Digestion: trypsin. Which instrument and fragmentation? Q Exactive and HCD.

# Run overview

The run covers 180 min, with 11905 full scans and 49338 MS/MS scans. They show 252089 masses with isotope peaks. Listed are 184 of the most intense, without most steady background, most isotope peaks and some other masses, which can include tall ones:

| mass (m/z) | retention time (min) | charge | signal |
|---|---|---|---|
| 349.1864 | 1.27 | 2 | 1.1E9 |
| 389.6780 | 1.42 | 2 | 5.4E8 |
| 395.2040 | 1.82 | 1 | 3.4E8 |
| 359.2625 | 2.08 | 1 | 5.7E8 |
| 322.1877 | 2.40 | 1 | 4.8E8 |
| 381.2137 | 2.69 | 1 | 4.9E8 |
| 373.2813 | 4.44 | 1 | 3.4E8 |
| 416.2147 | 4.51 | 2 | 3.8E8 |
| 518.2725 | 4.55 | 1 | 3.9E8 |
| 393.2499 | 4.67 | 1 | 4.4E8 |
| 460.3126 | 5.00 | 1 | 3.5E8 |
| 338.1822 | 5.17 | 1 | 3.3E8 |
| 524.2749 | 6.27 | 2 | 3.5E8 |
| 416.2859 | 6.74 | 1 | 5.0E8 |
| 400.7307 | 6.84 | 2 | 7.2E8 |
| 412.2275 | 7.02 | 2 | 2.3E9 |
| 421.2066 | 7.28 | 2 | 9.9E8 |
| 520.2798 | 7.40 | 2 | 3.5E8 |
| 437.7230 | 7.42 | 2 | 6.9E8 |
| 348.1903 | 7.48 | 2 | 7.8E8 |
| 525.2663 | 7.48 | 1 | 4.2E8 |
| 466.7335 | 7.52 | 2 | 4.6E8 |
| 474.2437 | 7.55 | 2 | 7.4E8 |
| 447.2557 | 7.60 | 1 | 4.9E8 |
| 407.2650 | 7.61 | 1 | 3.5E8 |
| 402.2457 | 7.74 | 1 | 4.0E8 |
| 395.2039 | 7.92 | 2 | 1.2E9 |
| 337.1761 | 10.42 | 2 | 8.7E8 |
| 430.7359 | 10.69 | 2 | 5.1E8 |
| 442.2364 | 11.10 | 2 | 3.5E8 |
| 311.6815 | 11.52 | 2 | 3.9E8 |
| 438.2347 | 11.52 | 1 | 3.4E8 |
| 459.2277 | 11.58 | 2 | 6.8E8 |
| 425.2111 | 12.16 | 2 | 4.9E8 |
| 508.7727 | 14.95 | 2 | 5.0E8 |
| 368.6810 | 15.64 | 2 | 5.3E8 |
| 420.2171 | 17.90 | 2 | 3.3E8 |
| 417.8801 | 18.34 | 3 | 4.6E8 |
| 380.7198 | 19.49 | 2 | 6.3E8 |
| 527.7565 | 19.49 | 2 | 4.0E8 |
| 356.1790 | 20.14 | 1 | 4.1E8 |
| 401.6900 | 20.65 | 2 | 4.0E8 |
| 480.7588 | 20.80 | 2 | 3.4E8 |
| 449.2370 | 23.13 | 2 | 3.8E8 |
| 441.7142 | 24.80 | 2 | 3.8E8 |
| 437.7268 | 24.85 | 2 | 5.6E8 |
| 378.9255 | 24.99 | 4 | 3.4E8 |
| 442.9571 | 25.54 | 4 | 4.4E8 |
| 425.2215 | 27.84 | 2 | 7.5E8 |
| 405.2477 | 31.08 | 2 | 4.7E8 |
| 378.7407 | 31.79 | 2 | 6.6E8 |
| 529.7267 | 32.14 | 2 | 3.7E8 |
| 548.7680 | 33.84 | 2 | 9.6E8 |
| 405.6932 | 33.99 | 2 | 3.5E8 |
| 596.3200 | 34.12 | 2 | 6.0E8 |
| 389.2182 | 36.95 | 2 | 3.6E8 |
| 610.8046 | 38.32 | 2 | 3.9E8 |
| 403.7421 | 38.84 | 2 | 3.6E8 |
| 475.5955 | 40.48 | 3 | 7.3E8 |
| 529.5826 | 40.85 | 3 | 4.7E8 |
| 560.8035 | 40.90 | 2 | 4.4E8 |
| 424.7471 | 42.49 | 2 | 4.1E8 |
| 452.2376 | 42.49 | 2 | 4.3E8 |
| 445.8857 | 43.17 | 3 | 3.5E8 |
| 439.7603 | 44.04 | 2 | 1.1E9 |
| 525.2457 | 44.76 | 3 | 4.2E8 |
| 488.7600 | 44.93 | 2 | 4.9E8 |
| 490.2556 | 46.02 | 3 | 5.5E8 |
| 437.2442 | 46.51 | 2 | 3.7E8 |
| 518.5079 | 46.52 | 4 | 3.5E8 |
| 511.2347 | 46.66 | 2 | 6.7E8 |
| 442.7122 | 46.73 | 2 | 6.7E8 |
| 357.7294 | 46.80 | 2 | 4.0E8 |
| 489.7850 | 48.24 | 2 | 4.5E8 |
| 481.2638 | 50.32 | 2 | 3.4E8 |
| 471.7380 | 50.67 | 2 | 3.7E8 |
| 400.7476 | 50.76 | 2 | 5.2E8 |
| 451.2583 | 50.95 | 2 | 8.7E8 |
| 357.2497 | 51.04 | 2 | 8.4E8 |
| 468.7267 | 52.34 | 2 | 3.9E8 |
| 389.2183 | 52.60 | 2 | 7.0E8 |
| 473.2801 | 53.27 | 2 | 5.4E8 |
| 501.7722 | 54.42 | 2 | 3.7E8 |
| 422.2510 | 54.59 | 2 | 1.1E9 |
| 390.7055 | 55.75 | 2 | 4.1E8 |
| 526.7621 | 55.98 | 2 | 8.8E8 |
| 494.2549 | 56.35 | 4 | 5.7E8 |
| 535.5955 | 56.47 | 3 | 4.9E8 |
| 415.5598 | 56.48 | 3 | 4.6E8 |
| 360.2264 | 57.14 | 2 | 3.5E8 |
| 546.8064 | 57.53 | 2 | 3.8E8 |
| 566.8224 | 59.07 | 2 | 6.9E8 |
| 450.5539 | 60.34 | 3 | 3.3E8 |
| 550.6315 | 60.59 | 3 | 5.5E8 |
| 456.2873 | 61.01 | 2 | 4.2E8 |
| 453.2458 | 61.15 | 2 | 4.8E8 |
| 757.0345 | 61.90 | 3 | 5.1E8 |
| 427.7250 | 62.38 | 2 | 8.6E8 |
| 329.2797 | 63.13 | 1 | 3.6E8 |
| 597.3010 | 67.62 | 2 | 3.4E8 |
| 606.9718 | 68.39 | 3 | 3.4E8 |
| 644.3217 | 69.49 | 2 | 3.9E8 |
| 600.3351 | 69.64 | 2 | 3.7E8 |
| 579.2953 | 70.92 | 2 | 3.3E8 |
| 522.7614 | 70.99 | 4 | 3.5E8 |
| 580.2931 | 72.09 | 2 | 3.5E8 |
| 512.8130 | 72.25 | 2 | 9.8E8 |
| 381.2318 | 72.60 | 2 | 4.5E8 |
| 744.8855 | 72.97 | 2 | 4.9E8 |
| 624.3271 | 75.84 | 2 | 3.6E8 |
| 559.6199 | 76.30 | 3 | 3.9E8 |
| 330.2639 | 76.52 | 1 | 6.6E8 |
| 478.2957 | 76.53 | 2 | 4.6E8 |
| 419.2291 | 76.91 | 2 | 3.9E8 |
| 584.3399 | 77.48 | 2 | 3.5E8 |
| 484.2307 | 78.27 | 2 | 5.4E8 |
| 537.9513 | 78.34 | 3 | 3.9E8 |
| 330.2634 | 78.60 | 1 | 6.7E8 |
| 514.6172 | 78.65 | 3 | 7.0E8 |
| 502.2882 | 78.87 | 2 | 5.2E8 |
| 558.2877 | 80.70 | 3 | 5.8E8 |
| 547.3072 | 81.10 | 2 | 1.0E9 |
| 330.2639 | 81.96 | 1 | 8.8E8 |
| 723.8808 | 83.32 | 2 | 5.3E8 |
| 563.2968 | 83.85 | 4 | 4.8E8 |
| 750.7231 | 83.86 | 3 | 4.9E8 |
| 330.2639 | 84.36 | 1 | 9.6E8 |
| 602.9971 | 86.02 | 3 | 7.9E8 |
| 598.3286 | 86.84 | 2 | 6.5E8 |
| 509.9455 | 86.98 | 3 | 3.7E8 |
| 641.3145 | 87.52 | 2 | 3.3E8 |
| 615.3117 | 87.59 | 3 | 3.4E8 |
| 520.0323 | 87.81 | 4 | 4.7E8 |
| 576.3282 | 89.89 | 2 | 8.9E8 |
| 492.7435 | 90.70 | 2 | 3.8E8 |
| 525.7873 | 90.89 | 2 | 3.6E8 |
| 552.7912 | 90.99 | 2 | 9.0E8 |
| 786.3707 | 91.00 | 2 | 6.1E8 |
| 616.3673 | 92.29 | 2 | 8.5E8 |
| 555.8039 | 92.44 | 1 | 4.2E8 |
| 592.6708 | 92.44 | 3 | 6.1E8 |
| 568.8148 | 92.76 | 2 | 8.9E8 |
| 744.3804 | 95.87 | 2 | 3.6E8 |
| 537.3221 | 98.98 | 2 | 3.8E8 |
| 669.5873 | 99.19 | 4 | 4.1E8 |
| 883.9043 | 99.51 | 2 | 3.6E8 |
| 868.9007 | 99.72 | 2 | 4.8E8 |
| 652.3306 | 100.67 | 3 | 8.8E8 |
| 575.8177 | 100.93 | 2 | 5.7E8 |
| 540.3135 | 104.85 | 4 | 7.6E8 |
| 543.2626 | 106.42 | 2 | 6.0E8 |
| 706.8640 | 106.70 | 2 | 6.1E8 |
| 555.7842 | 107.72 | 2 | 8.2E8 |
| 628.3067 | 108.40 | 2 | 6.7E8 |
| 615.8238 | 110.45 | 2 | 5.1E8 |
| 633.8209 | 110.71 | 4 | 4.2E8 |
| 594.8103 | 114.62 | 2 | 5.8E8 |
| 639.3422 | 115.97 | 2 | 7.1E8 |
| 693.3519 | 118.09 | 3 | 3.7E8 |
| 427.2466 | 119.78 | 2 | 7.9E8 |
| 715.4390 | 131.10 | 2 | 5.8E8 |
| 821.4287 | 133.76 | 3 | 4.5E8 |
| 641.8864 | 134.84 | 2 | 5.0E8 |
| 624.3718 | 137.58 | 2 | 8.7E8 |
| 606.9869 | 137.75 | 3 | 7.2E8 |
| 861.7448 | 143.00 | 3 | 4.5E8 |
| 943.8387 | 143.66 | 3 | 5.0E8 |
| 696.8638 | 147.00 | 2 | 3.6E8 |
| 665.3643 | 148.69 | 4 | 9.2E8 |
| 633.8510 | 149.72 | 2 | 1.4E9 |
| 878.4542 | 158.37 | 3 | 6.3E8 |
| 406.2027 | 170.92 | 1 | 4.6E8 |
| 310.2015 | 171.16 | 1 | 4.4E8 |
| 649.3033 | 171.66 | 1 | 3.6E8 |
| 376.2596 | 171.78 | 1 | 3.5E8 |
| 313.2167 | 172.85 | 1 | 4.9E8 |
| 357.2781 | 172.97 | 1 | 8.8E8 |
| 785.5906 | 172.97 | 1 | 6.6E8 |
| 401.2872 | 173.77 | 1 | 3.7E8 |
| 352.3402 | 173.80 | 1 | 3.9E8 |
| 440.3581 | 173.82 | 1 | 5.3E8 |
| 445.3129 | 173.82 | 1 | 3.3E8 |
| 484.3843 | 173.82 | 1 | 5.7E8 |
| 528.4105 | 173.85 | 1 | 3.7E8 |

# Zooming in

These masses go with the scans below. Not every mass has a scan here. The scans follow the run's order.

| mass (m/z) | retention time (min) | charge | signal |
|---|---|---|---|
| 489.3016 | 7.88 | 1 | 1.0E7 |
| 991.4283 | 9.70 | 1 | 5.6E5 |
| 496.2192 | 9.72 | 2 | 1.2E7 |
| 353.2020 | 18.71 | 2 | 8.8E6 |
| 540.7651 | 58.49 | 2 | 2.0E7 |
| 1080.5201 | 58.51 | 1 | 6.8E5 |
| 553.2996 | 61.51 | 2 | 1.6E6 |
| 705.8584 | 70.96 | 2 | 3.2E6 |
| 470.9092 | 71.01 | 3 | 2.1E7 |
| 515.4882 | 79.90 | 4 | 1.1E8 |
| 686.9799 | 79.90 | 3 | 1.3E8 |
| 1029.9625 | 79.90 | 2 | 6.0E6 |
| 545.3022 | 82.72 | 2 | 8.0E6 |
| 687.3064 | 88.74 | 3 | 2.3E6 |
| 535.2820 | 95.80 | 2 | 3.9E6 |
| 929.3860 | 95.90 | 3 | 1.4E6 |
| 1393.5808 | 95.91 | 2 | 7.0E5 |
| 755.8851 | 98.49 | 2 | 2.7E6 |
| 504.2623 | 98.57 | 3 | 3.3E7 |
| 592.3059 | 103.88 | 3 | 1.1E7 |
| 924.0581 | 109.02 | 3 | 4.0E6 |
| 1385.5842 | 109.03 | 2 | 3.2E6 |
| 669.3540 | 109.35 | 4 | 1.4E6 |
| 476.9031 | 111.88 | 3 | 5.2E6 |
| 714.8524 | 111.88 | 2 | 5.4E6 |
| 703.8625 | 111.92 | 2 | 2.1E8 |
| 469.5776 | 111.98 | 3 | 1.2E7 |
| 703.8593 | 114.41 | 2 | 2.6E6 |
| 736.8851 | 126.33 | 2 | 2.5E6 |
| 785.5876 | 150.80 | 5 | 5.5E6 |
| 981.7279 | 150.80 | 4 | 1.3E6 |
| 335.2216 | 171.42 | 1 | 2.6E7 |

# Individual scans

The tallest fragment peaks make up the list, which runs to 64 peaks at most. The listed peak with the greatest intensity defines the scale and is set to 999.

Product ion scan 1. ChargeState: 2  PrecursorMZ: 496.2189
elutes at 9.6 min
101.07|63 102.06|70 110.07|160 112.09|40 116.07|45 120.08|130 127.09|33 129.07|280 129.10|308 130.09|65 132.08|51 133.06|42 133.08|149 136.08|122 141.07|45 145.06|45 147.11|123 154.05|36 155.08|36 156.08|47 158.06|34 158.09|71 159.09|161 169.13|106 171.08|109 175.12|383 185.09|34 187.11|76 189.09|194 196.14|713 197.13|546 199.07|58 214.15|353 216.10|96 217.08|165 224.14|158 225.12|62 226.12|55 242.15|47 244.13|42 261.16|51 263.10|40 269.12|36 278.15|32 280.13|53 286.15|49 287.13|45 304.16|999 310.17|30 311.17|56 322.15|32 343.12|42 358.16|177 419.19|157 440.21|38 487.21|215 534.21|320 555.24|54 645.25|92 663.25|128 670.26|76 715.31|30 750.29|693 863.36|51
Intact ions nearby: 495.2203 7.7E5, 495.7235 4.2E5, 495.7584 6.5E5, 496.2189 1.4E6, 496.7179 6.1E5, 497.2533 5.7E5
Assigned peaks:
a1: 101.07
imm E: 102.06
imm R-NH3: 112.09
y1-NH3: 158.09
y1: 175.12
internal-SE-CO: 189.09
internal-SE-H2O: 199.07
a2: 214.15
internal-SE: 217.08
b2-H2O: 224.14
b2-NH3: 225.12
b2: 242.15
y2-H2O: 286.15
y2-NH3: 287.13
y2: 304.16
b3-H2O: 311.17
y3: 419.19
b4-H2O: 440.21
prec-H2O++: 487.21
y4: 534.21
b5-H2O: 555.24
y5-H2O: 645.25
y5: 663.25
b6-H2O: 670.26
y6: 750.29
y7: 863.36
Plausible peptides:
  QISEDDER (high, 99%)

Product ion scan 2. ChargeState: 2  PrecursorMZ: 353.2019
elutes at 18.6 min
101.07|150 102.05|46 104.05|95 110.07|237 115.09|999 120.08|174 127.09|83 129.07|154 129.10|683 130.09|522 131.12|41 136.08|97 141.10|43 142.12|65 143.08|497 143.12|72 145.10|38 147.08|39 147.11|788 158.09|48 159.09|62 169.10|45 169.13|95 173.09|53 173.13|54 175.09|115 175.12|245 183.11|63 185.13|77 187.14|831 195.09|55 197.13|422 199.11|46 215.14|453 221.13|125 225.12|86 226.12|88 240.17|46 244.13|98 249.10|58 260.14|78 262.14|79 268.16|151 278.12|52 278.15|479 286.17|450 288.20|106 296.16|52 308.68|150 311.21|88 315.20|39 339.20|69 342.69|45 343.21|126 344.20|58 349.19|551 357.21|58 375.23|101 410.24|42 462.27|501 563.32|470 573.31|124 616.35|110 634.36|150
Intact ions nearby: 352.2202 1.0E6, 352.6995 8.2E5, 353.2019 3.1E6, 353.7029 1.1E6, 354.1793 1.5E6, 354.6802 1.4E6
Assigned peaks:
imm M: 104.05
a2: 115.09
y1-H2O: 129.10
y1-NH3: 130.09
b2: 143.08
internal-AT-CO: 145.10
y1: 147.11
internal-AT: 173.09
internal-LA: 185.13
internal-TL-CO: 187.14
internal-TL-H2O: 197.13
internal-TL: 215.14
b3-H2O: 226.12
b3: 244.13
y2-H2O: 260.14
internal-ATL-H2O: 268.16
y2: 278.15
internal-ATL: 286.17
y6-H2O++: 308.68
b4-H2O: 339.20
prec-H2O++: 344.20
y3: 349.19
b4: 357.21
b5-H2O: 410.24
y4: 462.27
y5: 563.32
y6-H2O: 616.35
y6: 634.36
Plausible peptides:
  AATLAMK (high, 99%)

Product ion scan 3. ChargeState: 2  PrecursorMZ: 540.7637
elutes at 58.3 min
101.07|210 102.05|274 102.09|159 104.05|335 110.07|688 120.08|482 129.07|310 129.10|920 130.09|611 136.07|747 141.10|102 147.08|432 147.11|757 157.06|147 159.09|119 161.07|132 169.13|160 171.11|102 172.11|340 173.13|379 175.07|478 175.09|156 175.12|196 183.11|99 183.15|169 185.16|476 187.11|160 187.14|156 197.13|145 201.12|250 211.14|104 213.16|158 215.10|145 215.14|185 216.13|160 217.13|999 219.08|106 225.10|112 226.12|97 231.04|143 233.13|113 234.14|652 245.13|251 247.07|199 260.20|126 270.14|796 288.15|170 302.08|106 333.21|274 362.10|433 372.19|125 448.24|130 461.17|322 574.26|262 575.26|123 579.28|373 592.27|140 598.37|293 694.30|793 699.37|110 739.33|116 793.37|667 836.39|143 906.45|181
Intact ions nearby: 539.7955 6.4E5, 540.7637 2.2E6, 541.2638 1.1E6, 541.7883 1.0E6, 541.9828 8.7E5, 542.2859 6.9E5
Assigned peaks:
imm M: 104.05
y1-H2O: 129.10
y1-NH3: 130.09
a2: 147.08
y1: 147.11
b2-H2O: 157.06
b2: 175.07
y2-H2O: 216.13
y2: 234.14
b3-H2O: 270.14
b3: 288.15
y3: 333.21
internal-DMD: 362.10
y4: 448.24
internal-VDMD: 461.17
y5: 579.28
y6: 694.30
y7: 793.37
y8: 906.45
Plausible peptides:
  SSLVDMDVSK (high, 99%)

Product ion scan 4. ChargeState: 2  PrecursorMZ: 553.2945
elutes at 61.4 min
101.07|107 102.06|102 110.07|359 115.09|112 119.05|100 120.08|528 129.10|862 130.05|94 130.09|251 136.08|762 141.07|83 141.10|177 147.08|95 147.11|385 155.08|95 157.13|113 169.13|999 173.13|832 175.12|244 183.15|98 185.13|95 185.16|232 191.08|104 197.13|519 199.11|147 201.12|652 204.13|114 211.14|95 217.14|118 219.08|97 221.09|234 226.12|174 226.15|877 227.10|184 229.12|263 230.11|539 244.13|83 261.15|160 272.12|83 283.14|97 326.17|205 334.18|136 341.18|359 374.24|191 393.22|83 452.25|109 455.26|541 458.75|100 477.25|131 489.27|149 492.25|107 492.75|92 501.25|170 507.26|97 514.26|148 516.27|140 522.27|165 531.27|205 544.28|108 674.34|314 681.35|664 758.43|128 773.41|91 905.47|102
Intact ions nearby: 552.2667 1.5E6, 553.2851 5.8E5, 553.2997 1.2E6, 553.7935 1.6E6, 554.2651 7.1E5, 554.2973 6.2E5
Assigned peaks:
imm E: 102.06
y1-H2O: 129.10
y1-NH3: 130.09
y1: 147.11
a2: 173.13
b2: 201.12
y2-NH3: 244.13
y2: 261.15
y3: 374.24
y7: 758.43
y8: 905.47
Plausible peptides:
  SLM[Oxidation]AEAILNK (fairly high, 90%)

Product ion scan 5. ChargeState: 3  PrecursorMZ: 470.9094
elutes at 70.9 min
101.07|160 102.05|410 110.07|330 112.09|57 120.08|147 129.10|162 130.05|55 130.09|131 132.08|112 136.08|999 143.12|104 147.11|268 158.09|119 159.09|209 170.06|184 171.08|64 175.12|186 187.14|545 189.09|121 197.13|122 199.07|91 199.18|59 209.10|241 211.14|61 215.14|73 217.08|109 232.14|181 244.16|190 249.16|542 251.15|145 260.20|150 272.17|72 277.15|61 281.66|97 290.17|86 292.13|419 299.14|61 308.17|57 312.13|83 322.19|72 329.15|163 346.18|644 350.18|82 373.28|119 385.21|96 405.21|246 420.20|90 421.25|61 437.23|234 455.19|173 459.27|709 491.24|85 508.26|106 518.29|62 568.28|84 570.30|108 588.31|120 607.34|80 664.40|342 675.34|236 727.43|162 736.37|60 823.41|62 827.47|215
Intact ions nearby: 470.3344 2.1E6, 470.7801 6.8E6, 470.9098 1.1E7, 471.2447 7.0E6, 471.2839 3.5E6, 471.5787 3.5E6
Assigned peaks:
imm E: 102.05
imm H: 110.07
imm R-NH3: 112.09
y1-NH3: 158.09
imm W: 159.09
y1: 175.12
y2: 232.14
a2: 272.17
internal-HAV: 308.17
internal-LHA: 322.19
y3-NH3: 329.15
y3: 346.18
internal-LHAV: 421.25
b3: 437.23
y4: 459.27
b4: 508.26
y5-H2O: 570.30
y5: 588.31
b5: 607.34
y6: 675.34
b6: 736.37
b7: 823.41
Plausible peptides:
  WLHAVESELNGR (high, 99%)

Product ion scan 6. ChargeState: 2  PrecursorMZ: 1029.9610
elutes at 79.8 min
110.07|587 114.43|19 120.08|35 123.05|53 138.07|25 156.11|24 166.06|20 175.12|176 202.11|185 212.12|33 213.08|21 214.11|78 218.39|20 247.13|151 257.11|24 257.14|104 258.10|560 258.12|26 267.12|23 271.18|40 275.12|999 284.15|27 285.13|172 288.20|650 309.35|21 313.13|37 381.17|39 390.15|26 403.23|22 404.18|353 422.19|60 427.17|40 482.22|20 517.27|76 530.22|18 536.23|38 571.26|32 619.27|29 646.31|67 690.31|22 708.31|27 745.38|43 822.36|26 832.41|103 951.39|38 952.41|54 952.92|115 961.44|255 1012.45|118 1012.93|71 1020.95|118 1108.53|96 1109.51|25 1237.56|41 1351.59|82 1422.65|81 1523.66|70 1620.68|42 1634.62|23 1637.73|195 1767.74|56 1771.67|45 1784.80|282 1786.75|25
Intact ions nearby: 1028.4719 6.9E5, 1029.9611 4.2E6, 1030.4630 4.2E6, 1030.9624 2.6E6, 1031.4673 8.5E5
Assigned peaks:
imm H: 110.07
imm F: 120.08
y1: 175.12
a2: 247.13
b2-H2O: 257.11
internal-HF-CO: 257.14
y2-NH3: 271.18
b2: 275.12
internal-HF: 285.13
y2: 288.20
y3: 403.23
b3-H2O: 404.18
b3: 422.19
y4: 517.27
b4: 536.23
b5-H2O: 619.27
y5: 646.31
b6-H2O: 690.31
b6: 708.31
y6: 745.38
b7: 822.36
y7: 832.41
b8: 951.39
y16-H2O++: 952.41
y16-NH3++: 952.92
y16++: 961.44
prec-H2O++: 1020.95
y9: 1108.53
y10: 1237.56
y11: 1351.59
y12: 1422.65
y13: 1523.66
y14-NH3: 1620.68
y14: 1637.73
y15-NH3: 1767.74
y15: 1784.80
Plausible peptides:
  HHFNTANEFESVENDLR (high, 99%)

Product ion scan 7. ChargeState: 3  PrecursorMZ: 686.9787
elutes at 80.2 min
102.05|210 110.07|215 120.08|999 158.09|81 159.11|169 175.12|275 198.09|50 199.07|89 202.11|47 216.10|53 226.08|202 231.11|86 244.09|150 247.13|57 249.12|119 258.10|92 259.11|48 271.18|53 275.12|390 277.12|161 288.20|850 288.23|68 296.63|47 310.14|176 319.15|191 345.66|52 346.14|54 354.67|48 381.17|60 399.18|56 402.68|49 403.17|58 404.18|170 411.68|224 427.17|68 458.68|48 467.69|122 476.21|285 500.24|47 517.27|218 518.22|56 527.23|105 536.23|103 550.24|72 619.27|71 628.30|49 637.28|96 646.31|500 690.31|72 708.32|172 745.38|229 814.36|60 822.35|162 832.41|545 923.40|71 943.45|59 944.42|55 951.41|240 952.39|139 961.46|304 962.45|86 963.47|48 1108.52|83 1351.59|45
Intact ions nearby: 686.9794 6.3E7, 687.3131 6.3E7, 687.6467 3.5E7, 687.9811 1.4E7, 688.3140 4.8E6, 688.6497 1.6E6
Same neutral mass as scan 6, in a different charge state and at about the same time. Recurring here: that scan's y1, y2, y4, y5, y6, y7, y9 and y11.
Assigned peaks:
imm E: 102.05
imm H: 110.07
imm F: 120.08
y1-NH3: 158.09
y1: 175.12
internal-NT-H2O: 198.09
internal-NT: 216.10
internal-NE-H2O: 226.08
internal-NE: 244.09
a2: 247.13
internal-EF-CO: 249.12
internal-EF-H2O: 259.11
y2-NH3: 271.18
b2: 275.12
internal-EF: 277.12
y2: 288.20
b5-H2O++: 310.14
b5++: 319.15
b6-H2O++: 345.66
b6++: 354.67
internal-HFN: 399.18
b7-H2O++: 402.68
b7-NH3++: 403.17
b3-H2O: 404.18
b7++: 411.68
b8-NH3++: 467.69
b8++: 476.21
y4-NH3: 500.24
y4: 517.27
b4-H2O: 518.22
b4: 536.23
b5-H2O: 619.27
y5-H2O: 628.30
b5: 637.28
y5: 646.31
b6-H2O: 690.31
b6: 708.32
y6: 745.38
b7: 822.35
y7: 832.41
a8: 923.40
y8-H2O: 943.45
y8-NH3: 944.42
b8: 951.41
y8: 961.46
y9: 1108.52
y11: 1351.59
Plausible peptides:
  HHFNTANEFESVENDLR (high, 99%)

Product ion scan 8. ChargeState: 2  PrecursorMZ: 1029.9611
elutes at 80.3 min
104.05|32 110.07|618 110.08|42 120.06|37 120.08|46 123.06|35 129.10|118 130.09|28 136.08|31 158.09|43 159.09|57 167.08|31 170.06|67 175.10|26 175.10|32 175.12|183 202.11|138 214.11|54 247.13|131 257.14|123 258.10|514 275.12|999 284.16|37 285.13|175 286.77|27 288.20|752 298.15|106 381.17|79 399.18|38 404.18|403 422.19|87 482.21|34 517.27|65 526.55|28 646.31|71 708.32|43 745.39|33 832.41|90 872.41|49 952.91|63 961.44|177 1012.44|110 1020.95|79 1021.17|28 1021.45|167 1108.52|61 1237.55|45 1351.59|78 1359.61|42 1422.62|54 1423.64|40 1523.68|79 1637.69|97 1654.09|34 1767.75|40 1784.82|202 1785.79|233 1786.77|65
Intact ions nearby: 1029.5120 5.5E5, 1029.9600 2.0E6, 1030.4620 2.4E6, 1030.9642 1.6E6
The same precursor as scan 6. The peaks in common include that scan's y5, y6, y7, y9, y10, y11, y13 and y15.
Assigned peaks:
imm H: 110.07
imm F: 120.08
y1-NH3: 158.09
y1: 175.12
a2: 247.13
internal-HF-CO: 257.14
b2: 275.12
internal-HF: 285.13
y2: 288.20
internal-HFN: 399.18
b3-H2O: 404.18
b3: 422.19
y4: 517.27
y5: 646.31
b6: 708.32
y6: 745.39
y7: 832.41
y16-NH3++: 952.91
y8: 961.44
prec-H2O++: 1020.95
prec-NH3++: 1021.45
y9: 1108.52
y10: 1237.55
y11: 1351.59
y13: 1523.68
y15: 1784.82
Plausible peptides:
  HHFNTANEFESVENDLR (high, 99%)

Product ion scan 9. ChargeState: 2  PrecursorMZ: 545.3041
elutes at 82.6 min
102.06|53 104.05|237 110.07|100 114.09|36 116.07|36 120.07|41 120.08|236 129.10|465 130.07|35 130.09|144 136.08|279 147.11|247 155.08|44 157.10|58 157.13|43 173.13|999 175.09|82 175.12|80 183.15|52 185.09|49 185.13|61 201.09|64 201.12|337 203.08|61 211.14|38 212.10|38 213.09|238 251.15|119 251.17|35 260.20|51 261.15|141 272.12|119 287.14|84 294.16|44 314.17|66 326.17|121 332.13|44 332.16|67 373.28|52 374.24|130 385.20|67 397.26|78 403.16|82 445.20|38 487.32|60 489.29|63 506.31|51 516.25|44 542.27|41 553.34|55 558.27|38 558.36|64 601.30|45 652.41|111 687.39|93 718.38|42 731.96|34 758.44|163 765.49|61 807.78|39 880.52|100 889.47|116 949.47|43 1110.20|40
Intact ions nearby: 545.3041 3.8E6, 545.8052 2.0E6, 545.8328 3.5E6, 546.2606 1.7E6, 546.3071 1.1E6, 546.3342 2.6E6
Against scan 4, the neutral mass is about 15.98 Da lighter. Recurring here: scan 4's b2, y1, y2, y3 and y7. Shifted by that mass: that scan's y8 to 889.47.
Assigned peaks:
imm E: 102.06
imm M: 104.05
y1-H2O: 129.10
y1-NH3: 130.09
y1: 147.11
internal-AI-CO: 157.13
a2: 173.13
internal-MA-CO: 175.09
internal-AI: 185.13
internal-AE: 201.09
b2: 201.12
internal-MA: 203.08
y2: 261.15
internal-AEA: 272.12
internal-EAI: 314.17
internal-MAE: 332.13
b3: 332.16
y3: 374.24
internal-AEAI: 385.20
internal-MAEA: 403.16
y4: 487.32
y5: 558.36
y6: 687.39
y7: 758.44
y8: 889.47
Plausible peptides:
  SLMAEAILNK (high, 99%)
Probable co-eluting peptide: LPDIVGVHLK, 2+, precursor 545.83. Ions: b2 211.14, y2 260.20, b3 326.17, y3 397.26, y6 652.41, y7 765.49, y8 880.52

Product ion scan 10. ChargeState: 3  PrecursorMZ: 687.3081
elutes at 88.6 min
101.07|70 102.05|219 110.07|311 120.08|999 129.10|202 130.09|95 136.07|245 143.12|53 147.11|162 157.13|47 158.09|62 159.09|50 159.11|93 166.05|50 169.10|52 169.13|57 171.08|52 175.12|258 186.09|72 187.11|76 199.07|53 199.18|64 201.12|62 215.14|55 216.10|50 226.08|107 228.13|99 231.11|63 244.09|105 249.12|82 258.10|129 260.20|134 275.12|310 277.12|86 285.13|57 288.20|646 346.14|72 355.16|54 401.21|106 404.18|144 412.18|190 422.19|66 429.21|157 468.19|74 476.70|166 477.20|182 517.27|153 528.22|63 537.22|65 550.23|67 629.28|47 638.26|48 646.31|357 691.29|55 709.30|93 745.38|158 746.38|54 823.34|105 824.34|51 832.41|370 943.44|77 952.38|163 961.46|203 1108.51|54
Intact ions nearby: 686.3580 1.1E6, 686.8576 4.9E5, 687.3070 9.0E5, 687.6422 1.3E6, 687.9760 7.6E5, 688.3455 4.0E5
Relative to scan 7, the neutral mass is about 0.99 Da heavier. Recurring here: that scan's b2, y1, y2, y4, y5, y6, y7 and y8. Shifted by that mass, divided by the ion's charge: scan 7's b4 to 537.22, b5 to 638.26, b6 to 709.30, b6++ to 355.16, b7 to 823.34.
Assigned peaks:
imm E: 102.05
imm H: 110.07
imm F: 120.08
y1-NH3: 158.09
internal-SV-CO: 159.11
internal-SV-H2O: 169.10
y1: 175.12
internal-AN: 186.09
internal-SV: 187.11
internal-NE-CO: 216.10
internal-NE-H2O: 226.08
internal-NE: 244.09
internal-EF-CO: 249.12
b2: 275.12
internal-EF: 277.12
internal-HF: 285.13
y2: 288.20
b6-H2O++: 346.14
b6++: 355.16
b3-H2O: 404.18
b7++: 412.18
b3: 422.19
b8-NH3++: 468.19
b8++: 476.70
b8++ isotope: 477.20
y4: 517.27
b4: 537.22
b9++: 550.23
y5-NH3: 629.28
b5: 638.26
y5: 646.31
b6-H2O: 691.29
b6: 709.30
y6: 745.38
b7: 823.34
y7: 832.41
y8-H2O: 943.44
b8: 952.38
y8: 961.46
Plausible peptides:
  HHFN[Deamidated]TANEFESVENDLR (high, 98%)

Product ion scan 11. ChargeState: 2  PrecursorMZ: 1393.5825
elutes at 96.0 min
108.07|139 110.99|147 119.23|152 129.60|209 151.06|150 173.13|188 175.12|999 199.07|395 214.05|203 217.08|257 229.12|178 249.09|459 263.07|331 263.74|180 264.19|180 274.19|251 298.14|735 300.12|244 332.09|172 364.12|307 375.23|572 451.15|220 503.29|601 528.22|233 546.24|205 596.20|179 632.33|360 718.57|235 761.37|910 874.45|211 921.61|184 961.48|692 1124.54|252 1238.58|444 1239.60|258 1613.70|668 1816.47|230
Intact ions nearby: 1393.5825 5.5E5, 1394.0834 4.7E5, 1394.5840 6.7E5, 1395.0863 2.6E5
Assigned peaks:
y1: 175.12
b2-H2O: 199.07
b2: 217.08
internal-VE: 229.12
internal-TM[Oxidation]: 249.09
internal-M[Oxidation]D: 263.07
y2: 274.19
b3-H2O: 298.14
internal-TM[Oxidation]D: 364.12
y3: 375.23
internal-TM[Oxidation]DS: 451.15
y4: 503.29
b5-H2O: 528.22
b5: 546.24
y5: 632.33
y6: 761.37
y7: 874.45
y8: 961.48
y9: 1124.54
y10: 1238.58
y13: 1613.70
Plausible peptides:
  DTVETM[Oxidation]DSYDPDYNYSIEEQTVR (high, 99%)

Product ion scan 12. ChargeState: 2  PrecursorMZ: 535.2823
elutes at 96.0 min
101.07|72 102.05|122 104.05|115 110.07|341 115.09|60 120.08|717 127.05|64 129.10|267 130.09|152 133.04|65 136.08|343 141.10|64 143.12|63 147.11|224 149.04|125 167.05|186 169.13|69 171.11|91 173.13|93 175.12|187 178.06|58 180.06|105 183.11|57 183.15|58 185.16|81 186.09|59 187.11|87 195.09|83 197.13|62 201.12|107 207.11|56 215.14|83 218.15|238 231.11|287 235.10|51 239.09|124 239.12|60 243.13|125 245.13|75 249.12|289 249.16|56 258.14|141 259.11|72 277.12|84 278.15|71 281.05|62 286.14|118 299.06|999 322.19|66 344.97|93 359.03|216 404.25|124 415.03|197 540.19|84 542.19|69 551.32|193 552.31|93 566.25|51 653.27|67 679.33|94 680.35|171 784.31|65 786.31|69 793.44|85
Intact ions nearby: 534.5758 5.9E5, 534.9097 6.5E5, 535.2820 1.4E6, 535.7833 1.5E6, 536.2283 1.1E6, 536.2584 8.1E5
Assigned peaks:
a1: 102.05
imm F: 120.08
y1-H2O: 129.10
y1-NH3: 130.09
y1: 147.11
y2-NH3: 201.12
y2: 218.15
a2: 249.12
internal-SVA: 258.14
b2-H2O: 259.11
b2: 277.12
y4: 404.25
y5: 551.32
y6: 680.35
y7: 793.44
Plausible peptides:
  EFLEFSVAK (fairly high, 95%)

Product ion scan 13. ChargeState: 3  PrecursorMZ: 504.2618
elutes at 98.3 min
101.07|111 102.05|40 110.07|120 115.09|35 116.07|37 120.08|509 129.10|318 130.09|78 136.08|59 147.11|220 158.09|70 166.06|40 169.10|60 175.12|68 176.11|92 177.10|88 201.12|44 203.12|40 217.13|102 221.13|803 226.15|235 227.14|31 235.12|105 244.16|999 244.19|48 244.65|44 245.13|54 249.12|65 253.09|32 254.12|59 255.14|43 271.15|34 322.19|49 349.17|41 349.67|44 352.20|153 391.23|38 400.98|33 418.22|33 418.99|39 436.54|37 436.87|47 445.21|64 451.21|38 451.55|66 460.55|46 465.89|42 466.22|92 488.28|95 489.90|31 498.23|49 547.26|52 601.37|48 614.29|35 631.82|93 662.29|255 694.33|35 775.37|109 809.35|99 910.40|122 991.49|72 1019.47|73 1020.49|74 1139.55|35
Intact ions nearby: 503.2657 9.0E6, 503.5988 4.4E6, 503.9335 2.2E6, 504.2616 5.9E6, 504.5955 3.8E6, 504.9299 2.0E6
Assigned peaks:
imm E: 102.05
imm F: 120.08
y1-H2O: 129.10
y1-NH3: 130.09
y1: 147.11
internal-PF-CO: 217.13
a2: 221.13
y2-H2O: 226.15
y2-NH3: 227.14
y2: 244.16
y4++: 244.65
internal-PF: 245.13
b2: 249.12
internal-NR: 271.15
y3: 391.23
internal-FNR: 418.22
y4: 488.28
internal-NRFE: 547.26
y5: 601.37
y10++: 631.82
b7: 910.40
Plausible peptides:
  TFNRFEDLPFPK (high, 99%)

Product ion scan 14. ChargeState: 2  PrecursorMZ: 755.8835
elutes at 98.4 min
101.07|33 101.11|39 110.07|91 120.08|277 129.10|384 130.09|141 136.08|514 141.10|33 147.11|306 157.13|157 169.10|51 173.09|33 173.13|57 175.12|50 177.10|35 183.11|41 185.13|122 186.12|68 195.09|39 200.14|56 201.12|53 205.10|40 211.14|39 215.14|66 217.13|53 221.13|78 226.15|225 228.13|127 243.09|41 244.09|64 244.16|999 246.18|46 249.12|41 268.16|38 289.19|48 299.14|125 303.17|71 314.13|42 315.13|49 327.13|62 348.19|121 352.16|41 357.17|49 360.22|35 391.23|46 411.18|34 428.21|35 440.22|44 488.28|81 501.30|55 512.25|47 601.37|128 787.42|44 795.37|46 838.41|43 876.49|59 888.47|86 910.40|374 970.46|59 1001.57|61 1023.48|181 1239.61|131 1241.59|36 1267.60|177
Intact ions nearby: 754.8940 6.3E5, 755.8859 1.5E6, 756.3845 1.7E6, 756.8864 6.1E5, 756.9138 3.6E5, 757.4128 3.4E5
Same neutral mass as scan 13, at another charge and at about the same time. The peaks in common include scan 13's b2, b7, y1, y2, y3, y4 and y5.
Assigned peaks:
imm K: 101.11
imm F: 120.08
y1-H2O: 129.10
y1-NH3: 130.09
y1: 147.11
internal-LP: 211.14
a2: 221.13
y2-H2O: 226.15
y2: 244.16
b2: 249.12
y3: 391.23
y4: 488.28
b8++: 512.25
y5: 601.37
b6: 795.37
b7: 910.40
b8: 1023.48
a10: 1239.61
b10: 1267.60
Plausible peptides:
  TFNRFEDLPFPK (high, 99%)
Probable co-eluting peptide: AIYYLTAENLAAAK, 2+, precursor 756.41. Ions: b2 185.13, y3 289.19, b3 348.19, y4 360.22, y8 787.42, y9 888.47

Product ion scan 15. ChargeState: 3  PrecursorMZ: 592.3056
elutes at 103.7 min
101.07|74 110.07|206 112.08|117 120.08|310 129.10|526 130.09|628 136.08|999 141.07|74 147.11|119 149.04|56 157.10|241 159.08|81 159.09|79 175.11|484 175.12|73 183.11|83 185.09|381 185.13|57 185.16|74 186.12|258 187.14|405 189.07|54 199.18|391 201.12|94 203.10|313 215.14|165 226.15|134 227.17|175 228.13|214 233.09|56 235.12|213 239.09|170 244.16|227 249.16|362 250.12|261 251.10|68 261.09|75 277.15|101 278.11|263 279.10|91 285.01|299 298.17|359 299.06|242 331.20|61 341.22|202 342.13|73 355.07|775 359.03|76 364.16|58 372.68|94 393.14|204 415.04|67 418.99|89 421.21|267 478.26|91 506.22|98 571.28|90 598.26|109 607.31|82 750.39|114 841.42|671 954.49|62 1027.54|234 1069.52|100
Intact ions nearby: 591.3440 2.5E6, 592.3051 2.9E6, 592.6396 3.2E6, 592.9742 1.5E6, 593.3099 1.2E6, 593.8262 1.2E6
Assigned peaks:
imm H: 110.07
imm F: 120.08
y1-H2O: 129.10
y1-NH3: 130.09
imm Y: 136.08
y1: 147.11
y3-H2O++: 157.10
a2: 175.11
b2-H2O: 185.09
internal-TL-CO: 187.14
internal-LL-CO: 199.18
b2: 203.10
internal-TL: 215.14
y2-H2O: 226.15
internal-LL: 227.17
internal-LN: 228.13
internal-PH: 235.12
y2: 244.16
internal-NY-CO: 250.12
internal-YD-CO: 251.10
internal-NY: 278.11
internal-YD: 279.10
b3-H2O: 298.17
y3: 331.20
internal-LLN: 341.22
internal-PHE: 364.16
y6++: 372.68
internal-NYD: 393.14
y7++: 421.21
y4: 478.26
internal-LNYD: 506.22
internal-PHEFS: 598.26
y5: 607.31
y7: 841.42
y8: 954.49
y9: 1069.52
Plausible peptides:
  TTLLNYDIPHEFSPK (high, 99%)

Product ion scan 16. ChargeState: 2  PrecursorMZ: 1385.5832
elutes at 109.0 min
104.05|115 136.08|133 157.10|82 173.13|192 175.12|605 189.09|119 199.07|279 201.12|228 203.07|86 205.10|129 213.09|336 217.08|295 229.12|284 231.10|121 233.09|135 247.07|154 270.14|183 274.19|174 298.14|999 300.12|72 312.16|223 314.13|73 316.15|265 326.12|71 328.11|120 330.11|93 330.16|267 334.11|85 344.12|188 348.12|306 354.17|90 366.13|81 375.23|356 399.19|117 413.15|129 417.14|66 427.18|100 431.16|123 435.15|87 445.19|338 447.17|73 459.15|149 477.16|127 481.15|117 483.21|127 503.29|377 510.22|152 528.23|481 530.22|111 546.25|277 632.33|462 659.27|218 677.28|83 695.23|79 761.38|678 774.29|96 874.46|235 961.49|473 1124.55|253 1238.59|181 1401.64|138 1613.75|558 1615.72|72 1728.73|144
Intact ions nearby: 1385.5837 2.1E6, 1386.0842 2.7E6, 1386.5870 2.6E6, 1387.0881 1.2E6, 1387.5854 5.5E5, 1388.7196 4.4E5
Relative to scan 11, this peptide measures about 16.00 Da lighter. The peaks in common include that scan's y3, y4, y5, y6, y7, y8, y9 and y10.
Assigned peaks:
imm M: 104.05
imm Y: 136.08
internal-TV-CO: 173.13
y1: 175.12
a2: 189.09
b2-H2O: 199.07
internal-TV: 201.12
internal-DS: 203.07
internal-TM-CO: 205.10
internal-DP: 213.09
b2: 217.08
internal-VE: 229.12
internal-ET: 231.10
internal-TM: 233.09
internal-MD: 247.07
y2: 274.19
b3-H2O: 298.14
internal-TVE-H2O: 312.16
b3: 316.15
internal-DPD: 328.11
internal-TMD-H2O: 330.11
internal-TVE: 330.16
internal-MDS: 334.11
internal-TMD: 348.12
internal-DSY: 366.13
y3: 375.23
b4-H2O: 427.18
internal-TMDS: 435.15
b4: 445.19
internal-ETMD: 477.16
internal-DSYD: 481.15
y4: 503.29
b5-H2O: 528.23
y5: 632.33
b6-H2O: 659.27
b6: 677.28
y6: 761.38
b7-H2O: 774.29
y7: 874.46
y8: 961.49
y9: 1124.55
y10: 1238.59
y13: 1613.75
Plausible peptides:
  DTVETMDSYDPDYNYSIEEQTVR (high, 99%)

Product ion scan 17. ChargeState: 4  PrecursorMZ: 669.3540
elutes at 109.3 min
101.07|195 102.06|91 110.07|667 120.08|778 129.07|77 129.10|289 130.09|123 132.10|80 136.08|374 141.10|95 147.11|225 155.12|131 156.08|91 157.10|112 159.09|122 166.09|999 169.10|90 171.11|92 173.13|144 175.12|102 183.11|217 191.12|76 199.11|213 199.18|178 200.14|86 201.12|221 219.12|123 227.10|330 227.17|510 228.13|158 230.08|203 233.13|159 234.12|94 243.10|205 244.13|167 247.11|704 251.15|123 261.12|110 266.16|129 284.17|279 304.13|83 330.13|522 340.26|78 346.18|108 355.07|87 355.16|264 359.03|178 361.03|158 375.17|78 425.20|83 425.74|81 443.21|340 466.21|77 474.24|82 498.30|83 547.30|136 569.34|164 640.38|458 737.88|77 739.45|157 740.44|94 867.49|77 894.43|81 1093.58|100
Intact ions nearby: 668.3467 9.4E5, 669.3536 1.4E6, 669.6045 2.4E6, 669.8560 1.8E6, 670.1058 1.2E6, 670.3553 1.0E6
Assigned peaks:
imm Q: 101.07
imm E: 102.06
imm H: 110.07
y1-H2O: 129.10
y1-NH3: 130.09
y1: 147.11
b2-CH4SO: 183.11
a2: 219.12
internal-VGA: 228.13
internal-AAT: 244.13
b2: 247.11
y2-H2O: 266.16
y2: 284.17
internal-M[Oxidation]VG: 304.13
b3: 346.18
internal-PEQ: 355.16
internal-M[Oxidation]VGA: 375.17
y8-NH3++: 425.74
b5: 474.24
y4: 498.30
y10++: 547.30
y5: 569.34
y6: 640.38
y7: 739.45
y8: 867.49
Plausible peptides:
  VM[Oxidation]VGAIDVATHQIETPEQVAATLHK (fairly high, 90%)

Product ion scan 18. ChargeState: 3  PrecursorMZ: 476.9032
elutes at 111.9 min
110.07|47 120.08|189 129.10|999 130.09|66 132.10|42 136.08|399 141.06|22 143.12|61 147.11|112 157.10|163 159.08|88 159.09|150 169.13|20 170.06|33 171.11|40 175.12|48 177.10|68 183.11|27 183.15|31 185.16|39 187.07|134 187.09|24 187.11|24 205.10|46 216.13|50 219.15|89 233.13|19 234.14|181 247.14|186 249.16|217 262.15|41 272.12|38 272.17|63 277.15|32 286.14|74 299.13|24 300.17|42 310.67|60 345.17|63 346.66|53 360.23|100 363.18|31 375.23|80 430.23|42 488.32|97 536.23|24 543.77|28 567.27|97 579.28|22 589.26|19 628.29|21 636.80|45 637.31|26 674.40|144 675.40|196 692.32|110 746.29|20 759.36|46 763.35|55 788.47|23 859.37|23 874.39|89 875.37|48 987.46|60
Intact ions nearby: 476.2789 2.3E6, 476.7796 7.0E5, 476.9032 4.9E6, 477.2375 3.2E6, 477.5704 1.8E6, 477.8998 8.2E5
Assigned peaks:
imm F: 120.08
a2: 129.10
y1-NH3: 130.09
internal-AV-CO: 143.12
y1: 147.11
b2: 157.10
internal-DA-CO: 159.08
internal-AV: 171.11
internal-GF-CO: 177.10
internal-DA: 187.07
internal-GF: 205.10
y2-H2O: 216.13
y2: 234.14
b3: 272.12
internal-VDA: 286.14
y3-H2O: 345.17
y3: 363.18
y10++: 543.77
y5: 567.27
y12-NH3++: 628.29
y12++: 636.80
b7: 692.32
b8: 763.35
y8: 874.39
y9: 987.46
Plausible peptides:
  GVDAVIDAVGFESK with a sodium ion in place of a proton (+21.982 Da) (unlocalised) (fairly high, 90%)

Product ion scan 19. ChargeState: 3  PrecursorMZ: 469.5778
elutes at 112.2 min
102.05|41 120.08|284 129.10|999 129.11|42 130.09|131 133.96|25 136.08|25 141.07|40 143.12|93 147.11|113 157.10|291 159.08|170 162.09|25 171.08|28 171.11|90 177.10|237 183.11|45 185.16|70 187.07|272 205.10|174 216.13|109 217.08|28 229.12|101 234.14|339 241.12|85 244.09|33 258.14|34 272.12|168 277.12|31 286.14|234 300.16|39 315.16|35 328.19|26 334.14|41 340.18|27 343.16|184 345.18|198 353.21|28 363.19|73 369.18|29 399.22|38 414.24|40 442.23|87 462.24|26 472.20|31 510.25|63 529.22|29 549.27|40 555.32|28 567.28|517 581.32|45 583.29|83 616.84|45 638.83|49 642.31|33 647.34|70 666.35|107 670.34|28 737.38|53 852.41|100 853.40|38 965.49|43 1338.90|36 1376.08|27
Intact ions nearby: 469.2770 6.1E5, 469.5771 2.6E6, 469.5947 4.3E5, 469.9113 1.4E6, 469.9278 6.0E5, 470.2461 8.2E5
Compared with scan 18, the neutral mass is about 21.98 Da lighter. The peaks in common include scan 18's b2, b3, y1, y2, y3 and y5. Moved by the same mass: that scan's b7 to 670.34, y8 to 852.41, y9 to 965.49.
Assigned peaks:
imm E: 102.05
imm F: 120.08
a2: 129.10
y1-NH3: 130.09
internal-AV-CO: 143.12
y1: 147.11
b2: 157.10
internal-DA-CO: 159.08
internal-AV: 171.11
internal-GF-CO: 177.10
internal-DA: 187.07
internal-GF: 205.10
y2-H2O: 216.13
internal-ES: 217.08
internal-ID: 229.12
y2: 234.14
b3: 272.12
internal-FE: 277.12
internal-VDA: 286.14
internal-IDA: 300.16
a4: 315.16
internal-VID: 328.19
internal-GFE: 334.14
b4: 343.16
y3-H2O: 345.18
y3: 363.19
internal-DAVI: 399.22
a5: 414.24
b5: 442.23
y4: 510.25
y5-H2O: 549.27
y5: 567.28
y6: 666.35
b7: 670.34
y7: 737.38
y8: 852.41
y9: 965.49
Plausible peptides:
  GVDAVIDAVGFESK (high, 99%)

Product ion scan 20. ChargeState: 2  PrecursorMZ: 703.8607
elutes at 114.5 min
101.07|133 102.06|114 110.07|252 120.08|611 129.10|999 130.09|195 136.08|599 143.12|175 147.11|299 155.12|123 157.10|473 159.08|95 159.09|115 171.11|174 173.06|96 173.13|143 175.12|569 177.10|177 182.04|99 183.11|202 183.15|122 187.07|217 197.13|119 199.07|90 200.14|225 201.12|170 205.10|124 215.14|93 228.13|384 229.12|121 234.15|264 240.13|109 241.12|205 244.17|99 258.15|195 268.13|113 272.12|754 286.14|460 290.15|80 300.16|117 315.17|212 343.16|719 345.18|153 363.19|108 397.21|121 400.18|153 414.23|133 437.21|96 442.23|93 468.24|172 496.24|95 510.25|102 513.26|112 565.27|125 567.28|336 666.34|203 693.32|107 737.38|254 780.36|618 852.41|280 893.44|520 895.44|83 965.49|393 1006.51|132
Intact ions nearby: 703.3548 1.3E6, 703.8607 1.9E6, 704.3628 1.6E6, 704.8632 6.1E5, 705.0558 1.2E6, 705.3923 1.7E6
The same neutral mass as scan 19, in a different charge state, but 2 min later. Recurring here: that scan's y2, y3, y4, y5, y6, y7, y8 and y9.
Assigned peaks:
imm E: 102.06
imm F: 120.08
a2: 129.10
y1-NH3: 130.09
internal-AV-CO: 143.12
y1: 147.11
b2: 157.10
internal-DA-CO: 159.08
internal-AV: 171.11
internal-GF-CO: 177.10
internal-DA: 187.07
internal-ID-CO: 201.12
internal-GF: 205.10
internal-AVG: 228.13
internal-ID: 229.12
y2: 234.15
b3: 272.12
internal-VDA: 286.14
internal-IDA: 300.16
a4: 315.17
b4: 343.16
y3-H2O: 345.18
y3: 363.19
a5: 414.23
b5: 442.23
y4: 510.25
y5: 567.28
y6: 666.34
y7: 737.38
y8: 852.41
y9: 965.49
Plausible peptides:
  GVDAVIDAVGFESK (high, 99%)

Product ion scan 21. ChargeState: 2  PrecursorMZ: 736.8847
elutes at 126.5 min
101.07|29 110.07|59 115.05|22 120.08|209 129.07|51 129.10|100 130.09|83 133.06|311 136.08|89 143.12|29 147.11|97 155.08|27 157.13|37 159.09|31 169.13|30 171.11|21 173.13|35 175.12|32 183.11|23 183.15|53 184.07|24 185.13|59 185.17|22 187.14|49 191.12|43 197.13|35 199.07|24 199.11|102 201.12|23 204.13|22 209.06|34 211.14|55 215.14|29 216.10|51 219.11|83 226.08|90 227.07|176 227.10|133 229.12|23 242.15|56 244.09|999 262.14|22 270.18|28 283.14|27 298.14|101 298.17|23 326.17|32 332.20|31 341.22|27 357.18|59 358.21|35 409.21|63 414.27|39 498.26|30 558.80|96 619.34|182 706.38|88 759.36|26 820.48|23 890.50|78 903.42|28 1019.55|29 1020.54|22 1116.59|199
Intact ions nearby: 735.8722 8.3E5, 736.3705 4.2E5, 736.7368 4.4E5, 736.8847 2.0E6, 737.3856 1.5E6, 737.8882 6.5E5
Assigned peaks:
imm Q: 101.07
imm F: 120.08
y1-H2O: 129.10
y1-NH3: 130.09
y1: 147.11
internal-AL-CO: 157.13
internal-LS-CO: 173.13
internal-LS-H2O: 183.11
internal-IP-CO: 183.15
internal-AL: 185.13
internal-PE-CO: 199.11
internal-LS: 201.12
internal-IP: 211.14
a2: 216.10
b2-H2O: 226.08
b2-NH3: 227.07
internal-PE: 227.10
internal-QI: 242.15
b2: 244.09
y2: 262.14
internal-PEA: 298.14
b3: 357.18
internal-PLF: 358.21
y3: 409.21
internal-PEALS: 498.26
y10++: 558.80
y5: 619.34
y6: 706.38
y8: 890.50
y9: 1019.55
y10: 1116.59
Plausible peptides:
  DQIPEALSPLFDK (high, 99%)

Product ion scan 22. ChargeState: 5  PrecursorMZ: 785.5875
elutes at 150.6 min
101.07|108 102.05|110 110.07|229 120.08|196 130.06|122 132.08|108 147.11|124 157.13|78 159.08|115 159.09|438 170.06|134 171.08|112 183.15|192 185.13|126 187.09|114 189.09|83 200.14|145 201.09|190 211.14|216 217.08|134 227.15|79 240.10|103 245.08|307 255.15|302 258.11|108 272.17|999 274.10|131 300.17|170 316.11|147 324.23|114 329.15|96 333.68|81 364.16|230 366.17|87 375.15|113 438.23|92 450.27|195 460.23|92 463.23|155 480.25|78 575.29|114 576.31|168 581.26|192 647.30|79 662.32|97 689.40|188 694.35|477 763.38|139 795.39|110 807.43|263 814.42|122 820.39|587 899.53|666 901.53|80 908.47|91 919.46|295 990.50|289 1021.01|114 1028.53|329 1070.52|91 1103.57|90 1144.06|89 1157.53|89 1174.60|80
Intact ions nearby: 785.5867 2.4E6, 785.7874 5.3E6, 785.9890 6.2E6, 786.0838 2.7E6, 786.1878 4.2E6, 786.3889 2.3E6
Assigned peaks:
imm Q: 101.07
imm E: 102.05
imm H: 110.07
imm F: 120.08
y1: 147.11
internal-SAD: 274.10
internal-ADE: 316.11
internal-AEQ: 329.15
b3: 366.17
internal-TSAD: 375.15
y4: 438.23
y9++: 460.23
y5: 575.29
b5: 581.26
b12-NH3++: 647.30
y6: 662.32
b6: 694.35
b7: 807.43
y8: 820.39
y9: 919.46
y10: 990.50
y11: 1103.57
y12: 1174.60
Plausible peptides:
  LDHSQLLTSADEAEQFVNDTHVDALAIAVGTSHGAYK (fairly high, 90%)

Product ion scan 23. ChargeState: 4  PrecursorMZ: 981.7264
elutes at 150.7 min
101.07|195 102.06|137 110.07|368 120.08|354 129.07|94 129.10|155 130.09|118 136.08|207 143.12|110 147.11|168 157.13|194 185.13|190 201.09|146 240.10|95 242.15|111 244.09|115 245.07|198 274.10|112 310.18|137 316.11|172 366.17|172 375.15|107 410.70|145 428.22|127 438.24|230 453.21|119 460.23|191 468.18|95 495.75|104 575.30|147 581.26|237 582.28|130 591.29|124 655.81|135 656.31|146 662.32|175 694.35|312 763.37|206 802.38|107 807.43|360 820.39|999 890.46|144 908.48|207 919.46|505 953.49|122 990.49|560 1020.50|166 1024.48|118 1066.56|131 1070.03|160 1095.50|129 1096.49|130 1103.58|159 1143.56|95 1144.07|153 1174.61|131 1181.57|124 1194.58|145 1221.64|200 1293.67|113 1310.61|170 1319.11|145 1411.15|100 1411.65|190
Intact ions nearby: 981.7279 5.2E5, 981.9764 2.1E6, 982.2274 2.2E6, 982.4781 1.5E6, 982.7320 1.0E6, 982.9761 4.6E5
The same neutral mass as scan 22, in a different charge state and at about the same time. Recurring here: that scan's y5, y6, y8, y9, y9++, y10, y11 and y12.
Assigned peaks:
imm Q: 101.07
imm E: 102.06
imm H: 110.07
imm F: 120.08
internal-GA: 129.07
y1-H2O: 129.10
y1-NH3: 130.09
imm Y: 136.08
y1: 147.11
internal-AL-CO: 157.13
internal-AL: 185.13
internal-EA: 201.09
internal-QL: 242.15
internal-DE: 245.07
internal-SAD: 274.10
y2: 310.18
internal-ADE: 316.11
b3: 366.17
internal-TSAD: 375.15
y8++: 410.70
y4: 438.24
b4: 453.21
y9++: 460.23
internal-DHSQ: 468.18
y10++: 495.75
y5: 575.30
b5: 581.26
b11-H2O++: 582.28
b11++: 591.29
b12++: 655.81
b12++ isotope: 656.31
y6: 662.32
b6: 694.35
y7: 763.37
y8-H2O: 802.38
b7: 807.43
y8: 820.39
b8-H2O: 890.46
b8: 908.48
y9: 919.46
y10: 990.49
y20++: 1020.50
b10: 1066.56
y21++: 1070.03
y11: 1103.58
y22++: 1143.56
y12: 1174.61
b11: 1181.57
b12: 1310.61
b24++: 1319.11
b26++: 1411.15
b26++ isotope: 1411.65
Plausible peptides:
  LDHSQLLTSADEAEQFVNDTHVDALAIAVGTSHGAYK (high, 99%)

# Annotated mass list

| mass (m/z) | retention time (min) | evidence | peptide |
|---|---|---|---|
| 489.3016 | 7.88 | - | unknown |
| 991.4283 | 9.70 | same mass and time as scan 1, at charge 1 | QISEDDER |
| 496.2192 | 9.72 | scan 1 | QISEDDER |
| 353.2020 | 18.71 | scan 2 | AATLAMK |
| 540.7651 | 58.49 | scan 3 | SSLVDMDVSK |
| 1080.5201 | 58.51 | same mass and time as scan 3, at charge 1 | SSLVDMDVSK |
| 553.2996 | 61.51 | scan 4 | SLM[Oxidation]AEAILNK |
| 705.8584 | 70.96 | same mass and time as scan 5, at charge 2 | WLHAVESELNGR |
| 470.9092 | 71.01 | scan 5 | WLHAVESELNGR |
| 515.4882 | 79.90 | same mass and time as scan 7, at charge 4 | HHFNTANEFESVENDLR |
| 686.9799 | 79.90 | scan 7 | HHFNTANEFESVENDLR |
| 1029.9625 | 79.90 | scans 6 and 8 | HHFNTANEFESVENDLR |
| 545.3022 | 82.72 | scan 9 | SLMAEAILNK |
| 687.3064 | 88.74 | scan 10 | HHFN[Deamidated]TANEFESVENDLR |
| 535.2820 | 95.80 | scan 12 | EFLEFSVAK |
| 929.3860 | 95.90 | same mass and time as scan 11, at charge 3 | DTVETM[Oxidation]DSYDPDYNYSIEEQTVR |
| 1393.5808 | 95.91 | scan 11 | DTVETM[Oxidation]DSYDPDYNYSIEEQTVR |
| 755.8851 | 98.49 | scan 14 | TFNRFEDLPFPK |
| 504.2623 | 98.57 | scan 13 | TFNRFEDLPFPK |
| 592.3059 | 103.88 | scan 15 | TTLLNYDIPHEFSPK |
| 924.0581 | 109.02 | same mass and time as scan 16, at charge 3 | DTVETMDSYDPDYNYSIEEQTVR |
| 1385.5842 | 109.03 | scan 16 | DTVETMDSYDPDYNYSIEEQTVR |
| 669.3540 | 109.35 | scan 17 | VM[Oxidation]VGAIDVATHQIETPEQVAATLHK |
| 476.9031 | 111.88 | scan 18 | GVDAVIDAVGFESK, carrying a sodium ion in place of a proton (+21.982 Da) at an undetermined site |
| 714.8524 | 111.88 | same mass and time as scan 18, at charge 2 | GVDAVIDAVGFESK plus a sodium ion in place of a proton (+21.982 Da), site not determined |
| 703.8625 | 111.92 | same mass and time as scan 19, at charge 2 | GVDAVIDAVGFESK |
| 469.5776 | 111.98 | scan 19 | GVDAVIDAVGFESK |
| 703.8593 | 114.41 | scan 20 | GVDAVIDAVGFESK |
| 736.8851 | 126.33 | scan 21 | DQIPEALSPLFDK |
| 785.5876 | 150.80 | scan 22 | LDHSQLLTSADEAEQFVNDTHVDALAIAVGTSHGAYK |
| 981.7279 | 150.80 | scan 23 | LDHSQLLTSADEAEQFVNDTHVDALAIAVGTSHGAYK |
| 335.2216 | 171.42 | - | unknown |